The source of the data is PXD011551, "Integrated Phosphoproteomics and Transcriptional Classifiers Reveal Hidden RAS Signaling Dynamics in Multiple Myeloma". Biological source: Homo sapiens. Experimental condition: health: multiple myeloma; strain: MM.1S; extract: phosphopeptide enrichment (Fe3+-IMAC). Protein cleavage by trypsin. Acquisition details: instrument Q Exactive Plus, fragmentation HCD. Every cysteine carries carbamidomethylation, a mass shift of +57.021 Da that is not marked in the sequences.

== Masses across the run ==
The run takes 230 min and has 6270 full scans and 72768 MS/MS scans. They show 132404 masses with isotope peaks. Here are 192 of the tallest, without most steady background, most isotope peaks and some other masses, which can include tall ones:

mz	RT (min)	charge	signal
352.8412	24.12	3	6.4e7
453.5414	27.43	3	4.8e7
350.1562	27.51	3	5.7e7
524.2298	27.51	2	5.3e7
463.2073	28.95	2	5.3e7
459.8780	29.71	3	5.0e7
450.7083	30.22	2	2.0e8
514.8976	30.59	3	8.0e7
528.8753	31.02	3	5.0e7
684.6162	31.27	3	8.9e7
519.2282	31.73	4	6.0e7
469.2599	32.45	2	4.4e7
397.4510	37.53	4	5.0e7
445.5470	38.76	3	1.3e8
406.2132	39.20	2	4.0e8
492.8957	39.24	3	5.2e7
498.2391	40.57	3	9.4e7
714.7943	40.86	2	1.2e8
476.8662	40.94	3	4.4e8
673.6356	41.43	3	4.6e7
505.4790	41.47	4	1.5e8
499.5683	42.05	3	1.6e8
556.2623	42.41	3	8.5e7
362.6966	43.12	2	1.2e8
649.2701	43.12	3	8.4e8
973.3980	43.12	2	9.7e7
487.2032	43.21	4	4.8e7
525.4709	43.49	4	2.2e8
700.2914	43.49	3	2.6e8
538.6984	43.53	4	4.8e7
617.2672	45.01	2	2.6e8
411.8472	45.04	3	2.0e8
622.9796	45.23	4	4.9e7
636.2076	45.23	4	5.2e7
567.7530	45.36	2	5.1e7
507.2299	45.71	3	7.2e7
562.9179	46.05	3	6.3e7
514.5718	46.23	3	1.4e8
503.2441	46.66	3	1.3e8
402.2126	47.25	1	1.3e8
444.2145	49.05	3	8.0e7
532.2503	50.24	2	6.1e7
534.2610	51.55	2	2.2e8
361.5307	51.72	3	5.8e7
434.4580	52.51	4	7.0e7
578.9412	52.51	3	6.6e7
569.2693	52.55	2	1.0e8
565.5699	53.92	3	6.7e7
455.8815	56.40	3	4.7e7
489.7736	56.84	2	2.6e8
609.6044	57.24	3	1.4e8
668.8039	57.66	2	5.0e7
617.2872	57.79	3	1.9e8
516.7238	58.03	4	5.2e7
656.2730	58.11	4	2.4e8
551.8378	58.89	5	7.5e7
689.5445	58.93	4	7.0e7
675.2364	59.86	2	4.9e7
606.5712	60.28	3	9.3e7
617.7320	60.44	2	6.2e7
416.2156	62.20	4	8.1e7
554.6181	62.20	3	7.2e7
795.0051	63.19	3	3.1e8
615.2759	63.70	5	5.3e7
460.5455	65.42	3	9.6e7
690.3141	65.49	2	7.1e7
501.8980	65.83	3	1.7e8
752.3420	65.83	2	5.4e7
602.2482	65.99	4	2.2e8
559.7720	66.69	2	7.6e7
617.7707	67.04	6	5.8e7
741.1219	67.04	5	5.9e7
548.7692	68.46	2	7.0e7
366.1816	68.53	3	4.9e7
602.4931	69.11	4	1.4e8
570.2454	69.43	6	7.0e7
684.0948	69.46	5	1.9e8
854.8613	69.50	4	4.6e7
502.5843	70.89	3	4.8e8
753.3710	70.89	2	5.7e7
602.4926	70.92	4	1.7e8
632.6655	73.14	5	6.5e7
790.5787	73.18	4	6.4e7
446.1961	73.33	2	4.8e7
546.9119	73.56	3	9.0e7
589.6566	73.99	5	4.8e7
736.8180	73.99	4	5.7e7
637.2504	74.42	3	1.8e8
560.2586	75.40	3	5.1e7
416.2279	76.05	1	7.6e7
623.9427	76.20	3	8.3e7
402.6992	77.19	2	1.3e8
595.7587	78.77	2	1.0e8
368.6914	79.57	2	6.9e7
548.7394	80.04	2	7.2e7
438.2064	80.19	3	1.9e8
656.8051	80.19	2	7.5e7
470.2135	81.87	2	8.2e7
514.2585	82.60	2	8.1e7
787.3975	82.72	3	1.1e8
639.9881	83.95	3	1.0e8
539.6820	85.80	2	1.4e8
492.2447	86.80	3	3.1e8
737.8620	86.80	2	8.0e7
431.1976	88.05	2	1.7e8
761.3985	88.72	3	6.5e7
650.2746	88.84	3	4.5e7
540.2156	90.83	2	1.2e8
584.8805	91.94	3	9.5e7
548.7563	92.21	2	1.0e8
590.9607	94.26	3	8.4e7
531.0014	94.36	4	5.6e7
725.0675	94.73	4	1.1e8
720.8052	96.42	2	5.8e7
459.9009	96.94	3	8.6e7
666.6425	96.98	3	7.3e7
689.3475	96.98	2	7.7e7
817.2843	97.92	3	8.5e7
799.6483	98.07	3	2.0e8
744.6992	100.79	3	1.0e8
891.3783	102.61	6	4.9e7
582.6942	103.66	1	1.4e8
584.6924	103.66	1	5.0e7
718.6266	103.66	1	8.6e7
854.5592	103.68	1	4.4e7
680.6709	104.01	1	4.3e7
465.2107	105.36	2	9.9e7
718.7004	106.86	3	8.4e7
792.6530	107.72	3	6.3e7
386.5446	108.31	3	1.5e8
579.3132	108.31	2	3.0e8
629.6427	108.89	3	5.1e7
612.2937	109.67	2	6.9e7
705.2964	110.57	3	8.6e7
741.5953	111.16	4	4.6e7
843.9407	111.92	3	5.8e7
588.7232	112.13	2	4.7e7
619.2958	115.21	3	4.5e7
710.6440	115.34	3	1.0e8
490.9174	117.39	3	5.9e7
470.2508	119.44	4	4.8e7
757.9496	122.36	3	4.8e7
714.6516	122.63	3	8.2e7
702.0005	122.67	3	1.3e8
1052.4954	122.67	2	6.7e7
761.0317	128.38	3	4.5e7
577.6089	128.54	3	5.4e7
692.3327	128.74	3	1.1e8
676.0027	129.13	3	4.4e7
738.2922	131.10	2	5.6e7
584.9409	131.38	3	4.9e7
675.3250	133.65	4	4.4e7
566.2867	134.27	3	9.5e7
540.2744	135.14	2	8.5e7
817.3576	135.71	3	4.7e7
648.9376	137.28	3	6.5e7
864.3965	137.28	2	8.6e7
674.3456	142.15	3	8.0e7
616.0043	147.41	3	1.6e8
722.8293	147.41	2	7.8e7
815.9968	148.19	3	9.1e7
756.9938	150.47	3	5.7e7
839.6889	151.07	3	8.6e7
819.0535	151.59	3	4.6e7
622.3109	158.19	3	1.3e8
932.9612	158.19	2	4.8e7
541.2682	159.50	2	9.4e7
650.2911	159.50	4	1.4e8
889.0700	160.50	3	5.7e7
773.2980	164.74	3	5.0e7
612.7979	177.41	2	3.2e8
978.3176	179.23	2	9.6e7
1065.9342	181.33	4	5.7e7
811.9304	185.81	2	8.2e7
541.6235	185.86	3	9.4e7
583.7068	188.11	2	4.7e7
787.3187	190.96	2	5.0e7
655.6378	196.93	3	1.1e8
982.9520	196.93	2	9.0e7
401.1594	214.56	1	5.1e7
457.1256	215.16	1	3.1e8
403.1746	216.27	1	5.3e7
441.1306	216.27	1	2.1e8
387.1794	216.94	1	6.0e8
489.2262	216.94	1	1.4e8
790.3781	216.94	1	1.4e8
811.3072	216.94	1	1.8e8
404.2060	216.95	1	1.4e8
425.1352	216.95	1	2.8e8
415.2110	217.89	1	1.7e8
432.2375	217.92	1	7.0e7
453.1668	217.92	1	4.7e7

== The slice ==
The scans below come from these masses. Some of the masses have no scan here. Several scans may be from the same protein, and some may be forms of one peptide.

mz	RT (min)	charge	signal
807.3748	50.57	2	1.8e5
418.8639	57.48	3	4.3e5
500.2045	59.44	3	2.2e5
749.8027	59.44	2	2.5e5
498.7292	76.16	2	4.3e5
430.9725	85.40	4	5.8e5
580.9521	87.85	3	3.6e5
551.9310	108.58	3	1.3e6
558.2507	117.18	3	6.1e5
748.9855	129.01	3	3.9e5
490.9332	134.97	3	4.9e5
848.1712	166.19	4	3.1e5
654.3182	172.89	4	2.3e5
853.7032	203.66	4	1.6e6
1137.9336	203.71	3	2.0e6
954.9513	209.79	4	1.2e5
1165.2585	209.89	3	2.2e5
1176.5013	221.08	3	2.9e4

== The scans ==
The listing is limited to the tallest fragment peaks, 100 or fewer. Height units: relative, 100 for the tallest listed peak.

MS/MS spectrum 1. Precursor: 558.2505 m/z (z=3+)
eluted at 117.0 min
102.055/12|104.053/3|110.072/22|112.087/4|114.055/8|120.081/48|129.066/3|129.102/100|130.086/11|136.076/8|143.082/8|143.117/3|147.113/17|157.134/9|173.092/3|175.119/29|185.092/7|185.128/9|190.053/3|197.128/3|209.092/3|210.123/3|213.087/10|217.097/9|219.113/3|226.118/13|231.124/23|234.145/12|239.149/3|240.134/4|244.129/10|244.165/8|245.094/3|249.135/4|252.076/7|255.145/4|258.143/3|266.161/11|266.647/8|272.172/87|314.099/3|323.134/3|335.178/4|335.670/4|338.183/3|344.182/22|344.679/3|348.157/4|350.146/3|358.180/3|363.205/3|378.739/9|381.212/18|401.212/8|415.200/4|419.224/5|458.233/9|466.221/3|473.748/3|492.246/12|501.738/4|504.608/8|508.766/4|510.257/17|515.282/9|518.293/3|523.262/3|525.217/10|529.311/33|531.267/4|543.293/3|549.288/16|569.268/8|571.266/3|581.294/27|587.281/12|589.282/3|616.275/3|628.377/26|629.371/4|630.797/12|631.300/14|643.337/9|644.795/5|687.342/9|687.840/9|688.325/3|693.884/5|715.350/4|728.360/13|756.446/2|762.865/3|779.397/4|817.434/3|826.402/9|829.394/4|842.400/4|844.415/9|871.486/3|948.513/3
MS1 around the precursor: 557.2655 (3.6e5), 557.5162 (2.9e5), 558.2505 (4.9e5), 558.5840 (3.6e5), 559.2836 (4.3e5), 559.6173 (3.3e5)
What it could be:
#1 KHPDSS(+79.97)VNFAEFSK (50%)
#2 KHPDS(+79.97)SVNFAEFSK (45%)
From: High mobility group protein B2 (HMGB2, P26583)
Marked peaks under the best match:
147.113: y_1
234.145: y_2
381.212: y_3
510.257: y_4
581.294: y_5
728.360: y_6
842.400: y_7
266.161: b_2
129.102: y_1-H2O
130.086: y_1-NH3
363.205: y_3-H2O
492.246: y_4-H2O
249.135: b_2-NH3
348.157: internal FAE
350.146: internal HPD
102.055: imm E
110.072: imm H
120.081: imm F

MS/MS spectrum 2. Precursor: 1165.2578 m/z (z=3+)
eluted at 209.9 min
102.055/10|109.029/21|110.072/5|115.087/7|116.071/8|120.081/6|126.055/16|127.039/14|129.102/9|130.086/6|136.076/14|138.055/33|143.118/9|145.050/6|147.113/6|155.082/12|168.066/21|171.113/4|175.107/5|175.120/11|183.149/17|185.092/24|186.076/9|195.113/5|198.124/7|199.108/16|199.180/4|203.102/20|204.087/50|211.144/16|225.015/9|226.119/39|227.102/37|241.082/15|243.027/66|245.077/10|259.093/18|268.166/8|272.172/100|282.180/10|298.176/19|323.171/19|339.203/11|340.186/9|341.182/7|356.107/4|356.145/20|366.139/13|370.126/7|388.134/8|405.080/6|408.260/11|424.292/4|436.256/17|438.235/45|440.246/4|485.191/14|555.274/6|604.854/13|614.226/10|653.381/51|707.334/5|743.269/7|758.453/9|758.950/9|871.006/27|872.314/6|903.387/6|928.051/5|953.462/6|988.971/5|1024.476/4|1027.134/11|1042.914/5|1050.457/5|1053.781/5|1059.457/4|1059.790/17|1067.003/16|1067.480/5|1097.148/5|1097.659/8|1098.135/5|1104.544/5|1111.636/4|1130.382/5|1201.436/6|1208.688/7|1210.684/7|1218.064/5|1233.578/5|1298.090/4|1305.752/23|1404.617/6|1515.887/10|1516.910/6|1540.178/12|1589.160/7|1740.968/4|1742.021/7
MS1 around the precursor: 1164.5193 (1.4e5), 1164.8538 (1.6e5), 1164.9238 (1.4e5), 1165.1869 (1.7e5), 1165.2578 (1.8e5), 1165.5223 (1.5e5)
What it could be:
#1 GIPLAT(+79.97)GDTS(+79.97)PEPELLPGAPLPPPKEVINGNIK picked at isotope +2 (55%)
#2 GIPLATGDT(+79.97)S(+79.97)PEPELLPGAPLPPPKEVINGNIK picked at isotope +2 (25%)
#3 GIPLAT(+79.97)GDT(+79.97)SPEPELLPGAPLPPPKEVINGNIK picked at isotope +2 (5%)
From: Eukaryotic translation initiation factor 3 subunit G (EIF3G, O75821)
Marked peaks under the best match:
147.113: y_1
1111.636: y_10
1208.688: y_11
604.854: y_11++
1305.752: y_12
653.381: y_12++
1515.887: y_14
758.453: y_14++
871.006: y_17++
1097.148: y_21++
171.113: b_2
268.166: b_3
129.102: y_1-H2O
130.086: y_1-NH3
143.118: a_2
102.055: imm E
758.950: y_14++ isotope

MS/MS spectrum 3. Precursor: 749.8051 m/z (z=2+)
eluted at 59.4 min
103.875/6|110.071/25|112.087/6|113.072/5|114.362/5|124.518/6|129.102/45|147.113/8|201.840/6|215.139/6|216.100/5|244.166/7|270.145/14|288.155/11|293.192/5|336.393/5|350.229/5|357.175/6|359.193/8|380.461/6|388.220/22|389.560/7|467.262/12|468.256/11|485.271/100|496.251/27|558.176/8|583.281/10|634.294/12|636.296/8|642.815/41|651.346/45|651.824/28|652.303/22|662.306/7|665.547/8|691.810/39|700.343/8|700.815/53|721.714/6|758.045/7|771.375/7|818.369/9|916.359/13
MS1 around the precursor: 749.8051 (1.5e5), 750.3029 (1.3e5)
What it could be:
#1 SSIAHSS(+79.97)PS(+79.97)PPGSK (95%)
From: Isoform 2 of TOX high mobility group box family member 2 (TOX2, Q96NM4-2) (or a close relative)
Marked peaks:
147.113: y_1
388.220: y_4
485.271: y_5
288.155: b_3
359.193: b_4
496.251: b_5
583.281: b_6
129.102: y_1-H2O
467.262: y_5-H2O
651.346: y_7-H3PO4
270.145: b_3-H2O
652.303: b_7-H3PO4
916.359: b_9-H3PO4
468.256: a_5
700.815: prec-H3PO4++
110.071: imm H

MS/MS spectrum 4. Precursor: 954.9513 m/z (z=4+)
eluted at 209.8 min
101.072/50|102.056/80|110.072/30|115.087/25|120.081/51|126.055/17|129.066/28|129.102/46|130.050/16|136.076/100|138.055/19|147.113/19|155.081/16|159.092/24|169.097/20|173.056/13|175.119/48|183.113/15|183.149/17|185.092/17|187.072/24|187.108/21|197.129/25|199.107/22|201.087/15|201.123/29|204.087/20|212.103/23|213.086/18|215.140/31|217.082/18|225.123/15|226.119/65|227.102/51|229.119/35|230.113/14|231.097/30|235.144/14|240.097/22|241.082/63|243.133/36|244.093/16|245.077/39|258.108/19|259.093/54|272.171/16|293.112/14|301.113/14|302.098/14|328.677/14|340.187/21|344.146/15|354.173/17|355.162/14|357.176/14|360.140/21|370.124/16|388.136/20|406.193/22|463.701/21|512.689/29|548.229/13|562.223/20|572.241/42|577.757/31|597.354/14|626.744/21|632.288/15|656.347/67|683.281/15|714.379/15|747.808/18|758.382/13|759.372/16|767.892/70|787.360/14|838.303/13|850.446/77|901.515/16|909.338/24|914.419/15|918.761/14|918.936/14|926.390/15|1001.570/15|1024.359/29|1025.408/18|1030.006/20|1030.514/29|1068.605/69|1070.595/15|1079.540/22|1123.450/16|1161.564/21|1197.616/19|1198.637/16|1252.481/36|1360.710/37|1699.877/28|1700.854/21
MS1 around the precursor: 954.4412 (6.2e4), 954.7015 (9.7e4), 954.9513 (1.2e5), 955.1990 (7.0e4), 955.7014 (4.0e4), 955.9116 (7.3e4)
What it could be:
#1 SRGSDS(+79.97)PAADVEIEYVTEEPEIYEPNFIFFKR picked at isotope +2 (40%)
#2 S(+79.97)RGSDSPAADVEIEYVTEEPEIYEPNFIFFKR picked at isotope +2 (35%)
#3 SRGS(+79.97)DSPAADVEIEYVTEEPEIYEPNFIFFKR picked at isotope +2 (10%)
From: Splicing factor 3B subunit 2 (SF3B2, Q13435)
Marked peaks under the best match:
175.119: y_1
597.354: y_4
1068.605: y_8
1360.710: y_10
1699.877: y_13
850.446: y_13++
1030.006: y_16++
1079.540: y_17++
838.303: b_8
909.338: b_9
1024.359: b_10
512.689: b_10++
1123.450: b_11
562.223: b_11++
1252.481: b_12
626.744: b_12++
683.281: b_13++
747.808: b_14++
572.241: b_6-H3PO4
406.193: b_9-H3PO4++
926.390: b_10-H3PO4
463.701: b_10-H3PO4++
577.757: b_12-H3PO4++
258.108: internal AAD
340.187: internal PEI
344.146: internal DVE
355.162: internal PAAD
357.176: internal AADV
360.140: internal TEE
632.288: internal PEIYE
102.056: imm E
120.081: imm F
136.076: imm Y
1030.514: y_16++ isotope

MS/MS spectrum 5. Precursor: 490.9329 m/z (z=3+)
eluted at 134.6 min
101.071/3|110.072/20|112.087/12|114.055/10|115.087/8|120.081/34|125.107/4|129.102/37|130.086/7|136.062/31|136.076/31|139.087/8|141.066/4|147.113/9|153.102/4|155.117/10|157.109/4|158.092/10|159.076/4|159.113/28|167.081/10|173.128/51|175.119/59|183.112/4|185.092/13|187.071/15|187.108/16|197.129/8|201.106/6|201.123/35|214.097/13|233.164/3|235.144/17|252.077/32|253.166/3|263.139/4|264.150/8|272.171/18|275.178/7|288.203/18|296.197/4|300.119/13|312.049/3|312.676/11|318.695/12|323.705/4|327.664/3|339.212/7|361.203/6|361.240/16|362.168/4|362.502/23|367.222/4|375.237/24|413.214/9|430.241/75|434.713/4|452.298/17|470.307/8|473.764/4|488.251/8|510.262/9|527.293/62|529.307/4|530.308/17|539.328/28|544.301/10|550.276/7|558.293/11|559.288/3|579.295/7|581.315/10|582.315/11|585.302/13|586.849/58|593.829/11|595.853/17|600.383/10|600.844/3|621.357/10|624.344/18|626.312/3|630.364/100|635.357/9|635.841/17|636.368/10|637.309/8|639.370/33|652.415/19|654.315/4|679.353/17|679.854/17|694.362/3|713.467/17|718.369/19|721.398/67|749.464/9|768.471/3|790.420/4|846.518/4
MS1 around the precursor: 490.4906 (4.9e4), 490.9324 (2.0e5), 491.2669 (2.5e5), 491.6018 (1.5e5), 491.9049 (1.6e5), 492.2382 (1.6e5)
What it could be:
#1 LSLLRS(+79.97)PPPPSAR (99%)
From: Potassium voltage-gated channel subfamily A member 3 (KCNA3, P22001)
Marked peaks:
175.119: y_1
430.241: y_4
527.293: y_5
264.150: y_5++
624.344: y_6
312.676: y_6++
721.398: y_7
361.203: y_7++
579.295: y_10++
635.841: y_11++
679.353: y_12++
201.123: b_2
157.109: y_1-H2O
158.092: y_1-NH3
413.214: y_4-NH3
510.262: y_5-NH3
790.420: y_8-H3PO4
473.764: y_9-H3PO4++
530.308: y_10-H3PO4++
586.849: y_11-H3PO4++
630.364: y_12-H3PO4++
183.112: b_2-H2O
296.197: b_3-H2O
652.415: b_6-H3PO4
749.464: b_7-H3PO4
375.237: b_7-H3PO4++
846.518: b_8-H3PO4
173.128: a_2
141.066: internal SA-H2O
159.076: internal SA
167.081: internal PS-H2O
185.092: internal PS
470.307: internal SLLR
550.276: internal LLRS(+79.97)
112.087: imm R-NH3
679.854: y_12++ isotope

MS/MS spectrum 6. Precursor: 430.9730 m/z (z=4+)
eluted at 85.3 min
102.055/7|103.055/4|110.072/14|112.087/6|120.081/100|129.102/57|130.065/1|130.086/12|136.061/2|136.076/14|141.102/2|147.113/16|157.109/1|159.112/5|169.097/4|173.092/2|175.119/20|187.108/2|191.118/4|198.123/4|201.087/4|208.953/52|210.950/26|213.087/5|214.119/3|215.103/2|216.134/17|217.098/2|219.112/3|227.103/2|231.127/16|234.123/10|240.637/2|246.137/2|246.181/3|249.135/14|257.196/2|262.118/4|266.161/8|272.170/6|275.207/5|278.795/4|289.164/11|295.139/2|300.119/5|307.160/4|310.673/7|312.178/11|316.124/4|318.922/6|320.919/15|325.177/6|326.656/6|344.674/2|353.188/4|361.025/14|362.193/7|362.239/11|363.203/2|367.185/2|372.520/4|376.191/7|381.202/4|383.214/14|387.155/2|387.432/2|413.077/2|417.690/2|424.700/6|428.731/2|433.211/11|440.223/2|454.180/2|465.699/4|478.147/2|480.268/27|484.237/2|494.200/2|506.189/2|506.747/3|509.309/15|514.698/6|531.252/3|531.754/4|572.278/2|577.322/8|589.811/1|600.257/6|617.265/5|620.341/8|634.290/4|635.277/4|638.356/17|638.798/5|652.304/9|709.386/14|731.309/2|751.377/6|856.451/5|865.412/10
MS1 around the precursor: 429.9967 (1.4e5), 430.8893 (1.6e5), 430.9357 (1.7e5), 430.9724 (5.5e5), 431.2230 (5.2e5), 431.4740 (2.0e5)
What it could be:
#1 KHPDSSVNFAEFSKK (99%)
From: High mobility group protein B2 (HMGB2, P26583)
Marked peaks:
147.113: y_1
275.207: y_2
362.239: y_3
509.309: y_4
638.356: y_5
709.386: y_6
856.451: y_7
428.731: y_7++
266.161: b_2
652.304: b_6
326.656: b_6++
751.377: b_7
376.191: b_7++
865.412: b_8
433.211: b_8++
506.747: b_9++
129.102: y_1-H2O
130.086: y_1-NH3
257.196: y_2-H2O
620.341: y_5-H2O
310.673: y_5-H2O++
249.135: b_2-NH3
634.290: b_6-H2O
635.277: b_6-NH3
367.185: b_7-H2O++
424.700: b_8-NH3++
300.119: internal PDS
363.203: internal FSK
102.055: imm E
110.072: imm H
120.081: imm F

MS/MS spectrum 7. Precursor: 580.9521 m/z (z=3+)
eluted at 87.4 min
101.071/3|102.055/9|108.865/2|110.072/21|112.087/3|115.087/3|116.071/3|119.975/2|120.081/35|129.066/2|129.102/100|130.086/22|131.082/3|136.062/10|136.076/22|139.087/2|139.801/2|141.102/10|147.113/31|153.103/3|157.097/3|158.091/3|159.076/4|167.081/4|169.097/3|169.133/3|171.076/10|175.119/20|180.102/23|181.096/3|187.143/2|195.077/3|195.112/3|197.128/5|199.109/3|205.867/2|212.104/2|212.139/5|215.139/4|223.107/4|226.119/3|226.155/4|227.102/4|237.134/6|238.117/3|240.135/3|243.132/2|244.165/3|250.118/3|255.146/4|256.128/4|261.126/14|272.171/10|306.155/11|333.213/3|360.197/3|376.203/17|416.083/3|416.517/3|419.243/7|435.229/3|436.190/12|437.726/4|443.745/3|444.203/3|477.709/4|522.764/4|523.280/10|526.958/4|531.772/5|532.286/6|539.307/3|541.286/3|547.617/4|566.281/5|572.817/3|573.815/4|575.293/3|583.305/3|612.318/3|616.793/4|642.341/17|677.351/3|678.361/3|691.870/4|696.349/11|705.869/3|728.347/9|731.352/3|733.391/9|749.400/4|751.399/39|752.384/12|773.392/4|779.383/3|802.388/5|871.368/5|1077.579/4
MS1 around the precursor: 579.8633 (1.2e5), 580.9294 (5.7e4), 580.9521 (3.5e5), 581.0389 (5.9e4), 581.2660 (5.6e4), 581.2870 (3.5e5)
What it could be:
#1 IM(+15.99)VHS(+79.97)PTKPASYSVK (99%)
From: Deubiquitinase MYSM1 (MYSM1, Q5VVJ2)
Marked peaks:
147.113: y_1
333.213: y_3
583.305: y_5
751.399: y_7
376.203: y_7++
261.126: b_2
360.197: b_3
129.102: y_1-H2O
130.086: y_1-NH3
733.391: y_7-H2O
573.815: y_11-H3PO4++
642.341: y_12-H3PO4++
691.870: y_13-H3PO4++
197.128: b_2-CH4SO
566.281: b_5-H3PO4
238.117: internal PAS-H2O
256.128: internal PAS
110.072: imm H
136.076: imm Y

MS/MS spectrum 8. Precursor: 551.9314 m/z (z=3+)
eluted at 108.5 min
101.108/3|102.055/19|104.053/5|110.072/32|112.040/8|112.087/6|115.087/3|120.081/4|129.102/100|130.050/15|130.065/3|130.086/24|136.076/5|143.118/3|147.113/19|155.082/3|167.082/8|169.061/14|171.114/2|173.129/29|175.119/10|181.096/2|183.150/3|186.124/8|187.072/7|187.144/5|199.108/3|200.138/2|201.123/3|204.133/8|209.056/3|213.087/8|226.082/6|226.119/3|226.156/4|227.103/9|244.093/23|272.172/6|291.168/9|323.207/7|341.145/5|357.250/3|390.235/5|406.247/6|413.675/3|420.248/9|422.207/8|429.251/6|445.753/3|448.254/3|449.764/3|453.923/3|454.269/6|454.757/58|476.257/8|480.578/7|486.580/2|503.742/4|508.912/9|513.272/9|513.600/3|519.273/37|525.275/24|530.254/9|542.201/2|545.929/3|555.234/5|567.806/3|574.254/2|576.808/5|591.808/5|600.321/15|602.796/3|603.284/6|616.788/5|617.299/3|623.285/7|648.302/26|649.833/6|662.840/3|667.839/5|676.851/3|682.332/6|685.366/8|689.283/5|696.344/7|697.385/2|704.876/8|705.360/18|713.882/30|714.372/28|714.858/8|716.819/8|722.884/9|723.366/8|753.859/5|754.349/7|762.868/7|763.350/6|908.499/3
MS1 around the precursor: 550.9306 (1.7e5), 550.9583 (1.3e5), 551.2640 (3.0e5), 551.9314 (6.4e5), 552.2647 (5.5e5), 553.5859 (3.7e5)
What it could be:
#1 (+42.01)-SGGLGLRRS(+79.97)PEMSGK (99%)
From: Isoform 4 of Rap guanine nucleotide exchange factor 1 (RAPGEF1, Q13905-4)
Marked peaks:
147.113: y_1
204.133: y_2
291.168: y_3
422.207: y_4
648.302: y_6
762.868: y_14++
130.050: b_1
187.072: b_2
244.093: b_3
420.248: b_8++
503.742: b_9++
616.788: b_11++
754.349: b_14++
129.102: y_1-H2O
130.086: y_1-NH3
186.124: y_2-H2O
600.321: y_11-H3PO4++
685.366: y_13-H3PO4++
713.882: y_14-H3PO4++
753.859: y_14-H2O++
169.061: b_2-H2O
226.082: b_3-H2O
908.499: b_9-H3PO4
454.757: b_9-H3PO4++
567.806: b_11-H3PO4++
676.851: b_13-H3PO4++
716.819: b_13-H2O++
705.360: b_14-H3PO4++
102.055: a_1
519.273: prec-H3PO4+++
545.929: prec-H2O+++
143.118: internal GL-CO
171.114: internal GL
199.108: internal PE-CO
227.103: internal PE
101.108: imm K
104.053: imm M
112.087: imm R-NH3

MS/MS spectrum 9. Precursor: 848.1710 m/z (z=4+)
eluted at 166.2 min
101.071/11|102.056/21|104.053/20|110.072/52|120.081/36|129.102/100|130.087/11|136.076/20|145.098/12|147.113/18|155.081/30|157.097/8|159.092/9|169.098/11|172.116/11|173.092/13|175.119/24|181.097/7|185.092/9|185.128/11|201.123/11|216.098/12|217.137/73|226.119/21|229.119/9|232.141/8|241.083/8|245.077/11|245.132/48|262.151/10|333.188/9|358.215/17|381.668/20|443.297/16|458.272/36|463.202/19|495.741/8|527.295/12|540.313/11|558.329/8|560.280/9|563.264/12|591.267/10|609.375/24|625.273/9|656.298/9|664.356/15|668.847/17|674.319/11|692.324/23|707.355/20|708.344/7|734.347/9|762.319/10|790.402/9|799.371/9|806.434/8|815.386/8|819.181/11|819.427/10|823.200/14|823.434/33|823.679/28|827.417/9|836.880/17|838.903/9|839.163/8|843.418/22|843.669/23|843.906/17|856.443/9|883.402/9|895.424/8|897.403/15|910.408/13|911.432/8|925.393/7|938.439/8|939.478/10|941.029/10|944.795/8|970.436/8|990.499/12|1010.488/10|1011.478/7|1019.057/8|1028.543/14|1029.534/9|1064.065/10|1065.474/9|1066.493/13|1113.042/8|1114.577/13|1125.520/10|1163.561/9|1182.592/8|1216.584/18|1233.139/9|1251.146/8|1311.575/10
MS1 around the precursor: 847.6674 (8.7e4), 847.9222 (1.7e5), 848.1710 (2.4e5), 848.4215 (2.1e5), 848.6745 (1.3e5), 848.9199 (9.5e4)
What it could be:
#1 KLNTTTMSNATANSSIRPIFGGTVYHS(+79.97)PVSR picked at isotope +2 (90%)
From: Protein regulator of cytokinesis 1 (PRC1, O43663)
Marked peaks:
175.119: y_1
262.151: y_2
458.272: y_4
625.273: y_5
762.319: y_6
381.668: y_6++
925.393: y_7
463.202: y_7++
1125.520: y_9
563.264: y_9++
1113.042: y_20++
1011.478: y_28+++
558.329: b_5
790.402: b_7
1163.561: b_11
1182.592: b_23++
527.295: y_5-H3PO4
664.356: y_6-H3PO4
827.417: y_7-H3PO4
1028.543: y_19-H3PO4++
1064.065: y_20-H3PO4++
1114.577: y_21-H3PO4++
540.313: b_5-H2O
1216.584: b_12-H2O
843.418: prec-NH3++++
216.098: internal GGT
358.215: internal PIF
104.053: imm M
110.072: imm H
120.081: imm F
136.076: imm Y
843.669: prec-NH3++++ isotope

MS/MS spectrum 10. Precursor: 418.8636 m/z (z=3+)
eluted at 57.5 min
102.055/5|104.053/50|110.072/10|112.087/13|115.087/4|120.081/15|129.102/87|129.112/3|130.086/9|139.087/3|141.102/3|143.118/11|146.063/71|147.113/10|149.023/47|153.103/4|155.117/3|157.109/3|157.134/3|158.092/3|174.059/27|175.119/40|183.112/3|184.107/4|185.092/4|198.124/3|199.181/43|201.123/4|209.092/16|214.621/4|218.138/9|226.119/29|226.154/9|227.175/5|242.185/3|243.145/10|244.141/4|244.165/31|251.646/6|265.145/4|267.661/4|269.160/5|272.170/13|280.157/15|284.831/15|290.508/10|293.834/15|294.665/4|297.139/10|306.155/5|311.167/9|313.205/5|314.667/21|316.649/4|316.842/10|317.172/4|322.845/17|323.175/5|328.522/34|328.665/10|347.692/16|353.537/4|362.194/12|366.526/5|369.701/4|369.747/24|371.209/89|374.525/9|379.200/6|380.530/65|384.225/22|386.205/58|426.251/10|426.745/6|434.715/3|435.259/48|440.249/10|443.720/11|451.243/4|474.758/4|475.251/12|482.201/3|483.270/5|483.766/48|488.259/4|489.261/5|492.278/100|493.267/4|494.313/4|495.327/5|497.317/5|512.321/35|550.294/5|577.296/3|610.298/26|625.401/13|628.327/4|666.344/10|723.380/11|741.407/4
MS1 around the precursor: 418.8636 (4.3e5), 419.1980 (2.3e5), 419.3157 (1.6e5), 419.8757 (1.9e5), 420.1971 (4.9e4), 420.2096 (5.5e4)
What it could be:
#1 QNSSDLS(+79.97)AKPK (90%)
From: Adhesion G-protein coupled receptor F1 (ADGRF1, Q5T601)
Marked peaks:
147.113: y_1
244.165: y_2
610.298: y_5
723.380: y_6
362.194: y_6++
129.102: y_1-H2O
130.086: y_1-NH3
226.154: y_2-H2O
512.321: y_5-H3PO4
297.139: y_5-NH3++
625.401: y_6-H3PO4
313.205: y_6-H3PO4++
386.205: prec-H3PO4+++

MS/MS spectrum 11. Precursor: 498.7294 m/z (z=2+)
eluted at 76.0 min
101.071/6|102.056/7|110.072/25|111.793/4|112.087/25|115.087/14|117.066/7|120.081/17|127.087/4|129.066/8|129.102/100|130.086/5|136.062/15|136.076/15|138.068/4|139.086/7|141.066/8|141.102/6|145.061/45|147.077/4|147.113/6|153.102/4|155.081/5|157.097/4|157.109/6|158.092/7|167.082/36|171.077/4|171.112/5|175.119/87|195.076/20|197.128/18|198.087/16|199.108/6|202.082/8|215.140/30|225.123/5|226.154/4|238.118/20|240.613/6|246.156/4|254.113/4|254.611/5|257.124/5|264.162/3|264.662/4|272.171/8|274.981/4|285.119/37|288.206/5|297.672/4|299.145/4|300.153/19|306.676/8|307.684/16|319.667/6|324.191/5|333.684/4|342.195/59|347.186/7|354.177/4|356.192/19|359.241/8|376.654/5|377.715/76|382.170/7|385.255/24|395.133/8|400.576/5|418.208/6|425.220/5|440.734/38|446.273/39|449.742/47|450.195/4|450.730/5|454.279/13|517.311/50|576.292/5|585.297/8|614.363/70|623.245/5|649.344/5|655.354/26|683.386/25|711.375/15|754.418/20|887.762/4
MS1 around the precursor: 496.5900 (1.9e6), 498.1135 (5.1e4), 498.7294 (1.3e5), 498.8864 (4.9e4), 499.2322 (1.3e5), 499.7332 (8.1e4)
What it could be:
#1 SGAS(+79.97)PASLAR (99%)
From: Isoform 2 of TOX high mobility group box family member 2 (TOX2, Q96NM4-2) (or a close relative)
Marked peaks:
175.119: y_1
246.156: y_2
359.241: y_3
446.273: y_4
517.311: y_5
614.363: y_6
307.684: y_6++
145.061: b_2
157.109: y_1-H2O
158.092: y_1-NH3
683.386: y_7-H3PO4
342.195: y_7-H3PO4++
754.418: y_8-H3PO4
377.715: y_8-H3PO4++
198.087: b_3-H2O
285.119: b_4-H3PO4
382.170: b_5-H3PO4
117.066: a_2
449.742: prec-H3PO4++
101.071: internal GA-CO
129.066: internal GA
112.087: imm R-NH3

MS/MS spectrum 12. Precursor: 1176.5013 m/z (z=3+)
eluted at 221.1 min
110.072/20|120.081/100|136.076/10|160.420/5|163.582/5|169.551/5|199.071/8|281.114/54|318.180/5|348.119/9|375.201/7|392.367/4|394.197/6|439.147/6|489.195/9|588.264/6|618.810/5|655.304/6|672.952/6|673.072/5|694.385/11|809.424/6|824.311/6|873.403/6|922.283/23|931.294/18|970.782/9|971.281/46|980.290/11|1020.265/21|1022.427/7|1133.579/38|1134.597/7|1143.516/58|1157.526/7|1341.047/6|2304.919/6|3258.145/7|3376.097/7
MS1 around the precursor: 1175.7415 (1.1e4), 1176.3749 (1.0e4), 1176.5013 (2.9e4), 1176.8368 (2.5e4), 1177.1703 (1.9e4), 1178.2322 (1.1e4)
What it could be: no peptide assigned

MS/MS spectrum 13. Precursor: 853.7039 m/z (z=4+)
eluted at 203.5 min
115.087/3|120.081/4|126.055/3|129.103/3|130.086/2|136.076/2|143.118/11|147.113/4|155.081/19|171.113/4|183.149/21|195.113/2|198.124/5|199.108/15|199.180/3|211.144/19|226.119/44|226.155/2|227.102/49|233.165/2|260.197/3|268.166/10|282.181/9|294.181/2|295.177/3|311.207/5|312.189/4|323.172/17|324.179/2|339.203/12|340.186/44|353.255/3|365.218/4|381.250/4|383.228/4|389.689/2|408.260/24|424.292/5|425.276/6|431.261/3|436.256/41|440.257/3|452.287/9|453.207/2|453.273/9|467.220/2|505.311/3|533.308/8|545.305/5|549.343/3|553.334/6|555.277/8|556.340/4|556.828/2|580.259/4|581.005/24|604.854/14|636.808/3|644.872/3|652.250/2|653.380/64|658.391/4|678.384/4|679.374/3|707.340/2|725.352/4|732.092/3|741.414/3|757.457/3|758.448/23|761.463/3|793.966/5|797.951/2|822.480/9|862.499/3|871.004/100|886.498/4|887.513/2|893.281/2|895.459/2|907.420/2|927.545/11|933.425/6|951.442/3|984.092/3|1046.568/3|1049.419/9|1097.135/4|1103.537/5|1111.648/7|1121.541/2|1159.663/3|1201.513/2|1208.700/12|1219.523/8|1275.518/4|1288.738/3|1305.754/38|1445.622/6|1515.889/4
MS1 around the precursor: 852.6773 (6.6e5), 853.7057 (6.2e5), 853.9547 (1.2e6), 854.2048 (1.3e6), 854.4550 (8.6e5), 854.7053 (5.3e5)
What it could be:
#1 GIPLATGDTS(+79.97)PEPELLPGAPLPPPKEVINGNIK (85%)
#2 GIPLATGDT(+79.97)SPEPELLPGAPLPPPKEVINGNIK (15%)
From: Eukaryotic translation initiation factor 3 subunit G (EIF3G, O75821)
Marked peaks under the best match:
147.113: y_1
260.197: y_2
431.261: y_4
545.305: y_5
658.391: y_6
757.457: y_7
886.498: y_8
1111.648: y_10
1208.700: y_11
604.854: y_11++
1305.754: y_12
653.380: y_12++
1515.889: y_14
758.448: y_14++
793.966: y_15++
822.480: y_16++
871.004: y_17++
581.005: y_17+++
927.545: y_18++
984.092: y_19++
1097.135: y_21++
171.113: b_2
268.166: b_3
381.250: b_4
452.287: b_5
553.334: b_6
1219.523: b_12
1445.622: b_14
129.103: y_1-H2O
130.086: y_1-NH3
644.872: y_12-NH3++
862.499: y_17-NH3++
895.459: b_10-H3PO4
1121.541: b_12-H3PO4
1201.513: b_12-H2O
143.118: a_2
353.255: a_4
424.292: a_5
155.081: internal PG
183.149: internal IP-CO
195.113: internal PP
199.108: internal PE-CO
211.144: internal IP
226.119: internal PGA
226.155: internal PK
227.102: internal PE
282.181: internal PLA
323.172: internal PGAP
339.203: internal LPGA
340.186: internal PEL
383.228: internal PLAT
436.256: internal PGAPL
453.273: internal PELL
533.308: internal PGAPLP
555.277: internal PLATGD

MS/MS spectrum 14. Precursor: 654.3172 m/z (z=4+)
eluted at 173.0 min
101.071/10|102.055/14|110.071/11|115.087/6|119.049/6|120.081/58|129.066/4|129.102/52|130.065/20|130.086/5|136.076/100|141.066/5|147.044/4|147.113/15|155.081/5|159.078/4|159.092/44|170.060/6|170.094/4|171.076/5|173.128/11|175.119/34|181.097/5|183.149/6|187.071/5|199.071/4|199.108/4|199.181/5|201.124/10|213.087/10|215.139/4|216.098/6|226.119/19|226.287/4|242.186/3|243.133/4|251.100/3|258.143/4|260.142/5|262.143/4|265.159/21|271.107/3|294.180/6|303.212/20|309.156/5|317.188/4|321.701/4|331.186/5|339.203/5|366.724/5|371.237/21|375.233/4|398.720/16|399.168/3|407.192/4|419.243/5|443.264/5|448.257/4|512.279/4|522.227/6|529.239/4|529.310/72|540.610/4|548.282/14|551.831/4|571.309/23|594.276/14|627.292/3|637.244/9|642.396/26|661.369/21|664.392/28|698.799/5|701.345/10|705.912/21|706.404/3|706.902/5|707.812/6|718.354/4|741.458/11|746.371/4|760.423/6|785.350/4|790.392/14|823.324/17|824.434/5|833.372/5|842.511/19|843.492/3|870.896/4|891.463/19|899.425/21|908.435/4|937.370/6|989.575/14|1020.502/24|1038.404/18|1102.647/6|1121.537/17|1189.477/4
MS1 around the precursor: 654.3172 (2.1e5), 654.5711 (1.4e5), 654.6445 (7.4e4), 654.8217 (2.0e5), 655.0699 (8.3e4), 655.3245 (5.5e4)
What it could be:
#1 KIEEAM(+15.99)DGSET(+79.97)PQLFTVLPEKR (95%)
From: Splicing factor 3B subunit 2 (SF3B2, Q13435)
Marked peaks:
175.119: y_1
303.212: y_2
529.310: y_4
265.159: y_4++
642.396: y_5
321.701: y_5++
741.458: y_6
371.237: y_6++
842.511: y_7
989.575: y_8
1102.647: y_9
551.831: y_9++
664.392: y_11++
443.264: y_11+++
242.186: b_2
571.309: b_5
718.354: b_6
833.372: b_7
512.279: y_4-NH3
705.912: y_12-H3PO4++
707.812: b_13-H3PO4++
339.203: internal PQL
101.071: imm Q
102.055: imm E
120.081: imm F

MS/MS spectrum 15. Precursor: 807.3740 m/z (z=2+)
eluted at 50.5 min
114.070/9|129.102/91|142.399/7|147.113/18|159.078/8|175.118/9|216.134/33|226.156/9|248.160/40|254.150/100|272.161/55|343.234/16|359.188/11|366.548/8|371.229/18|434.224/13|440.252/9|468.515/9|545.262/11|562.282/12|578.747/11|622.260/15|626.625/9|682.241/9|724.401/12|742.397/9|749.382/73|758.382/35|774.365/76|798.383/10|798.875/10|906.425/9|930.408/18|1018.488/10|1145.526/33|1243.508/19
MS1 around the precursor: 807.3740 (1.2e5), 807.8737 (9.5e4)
What it could be:
#1 ASLVSKSS(+79.97)PDQGETK (70%)
#2 ASLVSKS(+79.97)SPDQGETK (25%)
From: Isoform 2 of TOX high mobility group box family member 2 (TOX2, Q96NM4-2) (or a close relative)
Marked peaks under the best match:
147.113: y_1
248.160: y_2
434.224: y_4
562.282: y_5
774.365: y_7
578.747: y_10++
1243.508: y_11
622.260: y_11++
159.078: b_2
272.161: b_3
371.229: b_4
129.102: y_1-H2O
359.188: y_3-H2O
545.262: y_5-NH3
930.408: y_9-H3PO4
254.150: b_3-H2O
440.252: b_5-H2O
343.234: a_4
758.382: prec-H3PO4++
216.134: internal SK

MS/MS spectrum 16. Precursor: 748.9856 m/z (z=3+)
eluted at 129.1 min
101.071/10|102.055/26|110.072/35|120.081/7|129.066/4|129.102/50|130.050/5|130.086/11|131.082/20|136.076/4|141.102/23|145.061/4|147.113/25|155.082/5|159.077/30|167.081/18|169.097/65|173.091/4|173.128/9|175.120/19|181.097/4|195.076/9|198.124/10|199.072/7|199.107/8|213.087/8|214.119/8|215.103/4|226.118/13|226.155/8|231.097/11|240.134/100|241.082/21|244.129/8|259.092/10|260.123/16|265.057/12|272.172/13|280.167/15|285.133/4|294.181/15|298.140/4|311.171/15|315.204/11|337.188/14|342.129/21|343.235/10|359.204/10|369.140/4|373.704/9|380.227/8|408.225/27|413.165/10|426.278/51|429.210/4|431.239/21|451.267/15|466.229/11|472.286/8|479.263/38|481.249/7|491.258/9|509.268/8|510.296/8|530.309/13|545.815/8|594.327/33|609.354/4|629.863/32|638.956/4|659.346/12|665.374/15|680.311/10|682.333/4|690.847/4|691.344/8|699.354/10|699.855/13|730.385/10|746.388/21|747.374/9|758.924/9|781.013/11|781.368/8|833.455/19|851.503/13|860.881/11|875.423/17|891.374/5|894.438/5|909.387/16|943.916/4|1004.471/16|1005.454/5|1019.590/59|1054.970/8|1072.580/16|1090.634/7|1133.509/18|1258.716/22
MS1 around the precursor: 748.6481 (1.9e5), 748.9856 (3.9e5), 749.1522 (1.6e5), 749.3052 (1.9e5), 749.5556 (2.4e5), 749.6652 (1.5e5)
What it could be:
#1 SATPS(+79.97)PSSSTQEEESEVHFK picked at isotope +1 (90%)
From: Isoform 2 of TOX high mobility group box family member 2 (TOX2, Q96NM4-2) (or a close relative)
Marked peaks:
147.113: y_1
294.181: y_2
431.239: y_3
530.309: y_4
659.346: y_5
746.388: y_6
875.423: y_7
1004.471: y_8
1133.509: y_9
860.881: y_15++
159.077: b_2
260.123: b_3
129.102: y_1-H2O
130.086: y_1-NH3
429.210: y_7-H2O++
943.916: y_17-H3PO4++
131.082: a_2
101.071: imm Q
102.055: imm E
110.072: imm H
120.081: imm F

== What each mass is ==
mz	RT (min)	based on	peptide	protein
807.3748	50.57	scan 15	ASLVSKSS(+79.97)PDQGETK (site uncertain)	TOX2 (or a close relative)
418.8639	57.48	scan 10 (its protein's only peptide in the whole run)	QNSSDLS(+79.97)AKPK	ADGRF1 (rests on one peptide)
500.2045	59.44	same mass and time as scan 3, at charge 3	SSIAHSS(+79.97)PS(+79.97)PPGSK	TOX2 (or a close relative)
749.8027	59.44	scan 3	SSIAHSS(+79.97)PS(+79.97)PPGSK	TOX2 (or a close relative)
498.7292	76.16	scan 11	SGAS(+79.97)PASLAR	TOX2 (or a close relative)
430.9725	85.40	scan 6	KHPDSSVNFAEFSKK	HMGB2
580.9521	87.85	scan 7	IM(+15.99)VHS(+79.97)PTKPASYSVK	MYSM1
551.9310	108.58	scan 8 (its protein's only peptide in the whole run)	(+42.01)-SGGLGLRRS(+79.97)PEMSGK	RAPGEF1 (rests on one peptide)
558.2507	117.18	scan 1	KHPDSS(+79.97)VNFAEFSK (site uncertain)	HMGB2
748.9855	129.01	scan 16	SATPS(+79.97)PSSSTQEEESEVHFK picked at isotope +1	TOX2 (or a close relative)
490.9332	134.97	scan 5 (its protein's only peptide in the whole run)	LSLLRS(+79.97)PPPPSAR	KCNA3 (rests on one peptide)
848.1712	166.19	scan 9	KLNTTTMSNATANSSIRPIFGGTVYHS(+79.97)PVSR picked at isotope +2	PRC1
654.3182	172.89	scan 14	KIEEAM(+15.99)DGSET(+79.97)PQLFTVLPEKR	SF3B2
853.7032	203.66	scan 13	GIPLATGDTS(+79.97)PEPELLPGAPLPPPKEVINGNIK (site uncertain)	EIF3G
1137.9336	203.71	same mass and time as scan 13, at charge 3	GIPLATGDTS(+79.97)PEPELLPGAPLPPPKEVINGNIK (site uncertain)	EIF3G
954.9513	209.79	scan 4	SRGSDS(+79.97)PAADVEIEYVTEEPEIYEPNFIFFKR picked at isotope +2 (site uncertain)	SF3B2
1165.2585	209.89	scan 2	GIPLAT(+79.97)GDTS(+79.97)PEPELLPGAPLPPPKEVINGNIK picked at isotope +2 (site uncertain)	EIF3G
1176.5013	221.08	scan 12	not assigned	-

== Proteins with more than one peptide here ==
- Scans 1 and 6: 2 peptides of High mobility group protein B2 (HMGB2, P26583). These scans cover residues 30-44 of its 209 residues.
- Scans 3, 11, 15 and 16: 4 peptides of Isoform 2 of TOX high mobility group box family member 2 (TOX2, Q96NM4-2). These scans cover residues 193-226, 324-338 and 375-384 of its 515 residues. Each could also come from a close relative.
- Scans 4 and 14: 2 peptides of Splicing factor 3B subunit 2 (SF3B2, Q13435). These scans cover residues 357-388 and 770-791 of its 895 residues.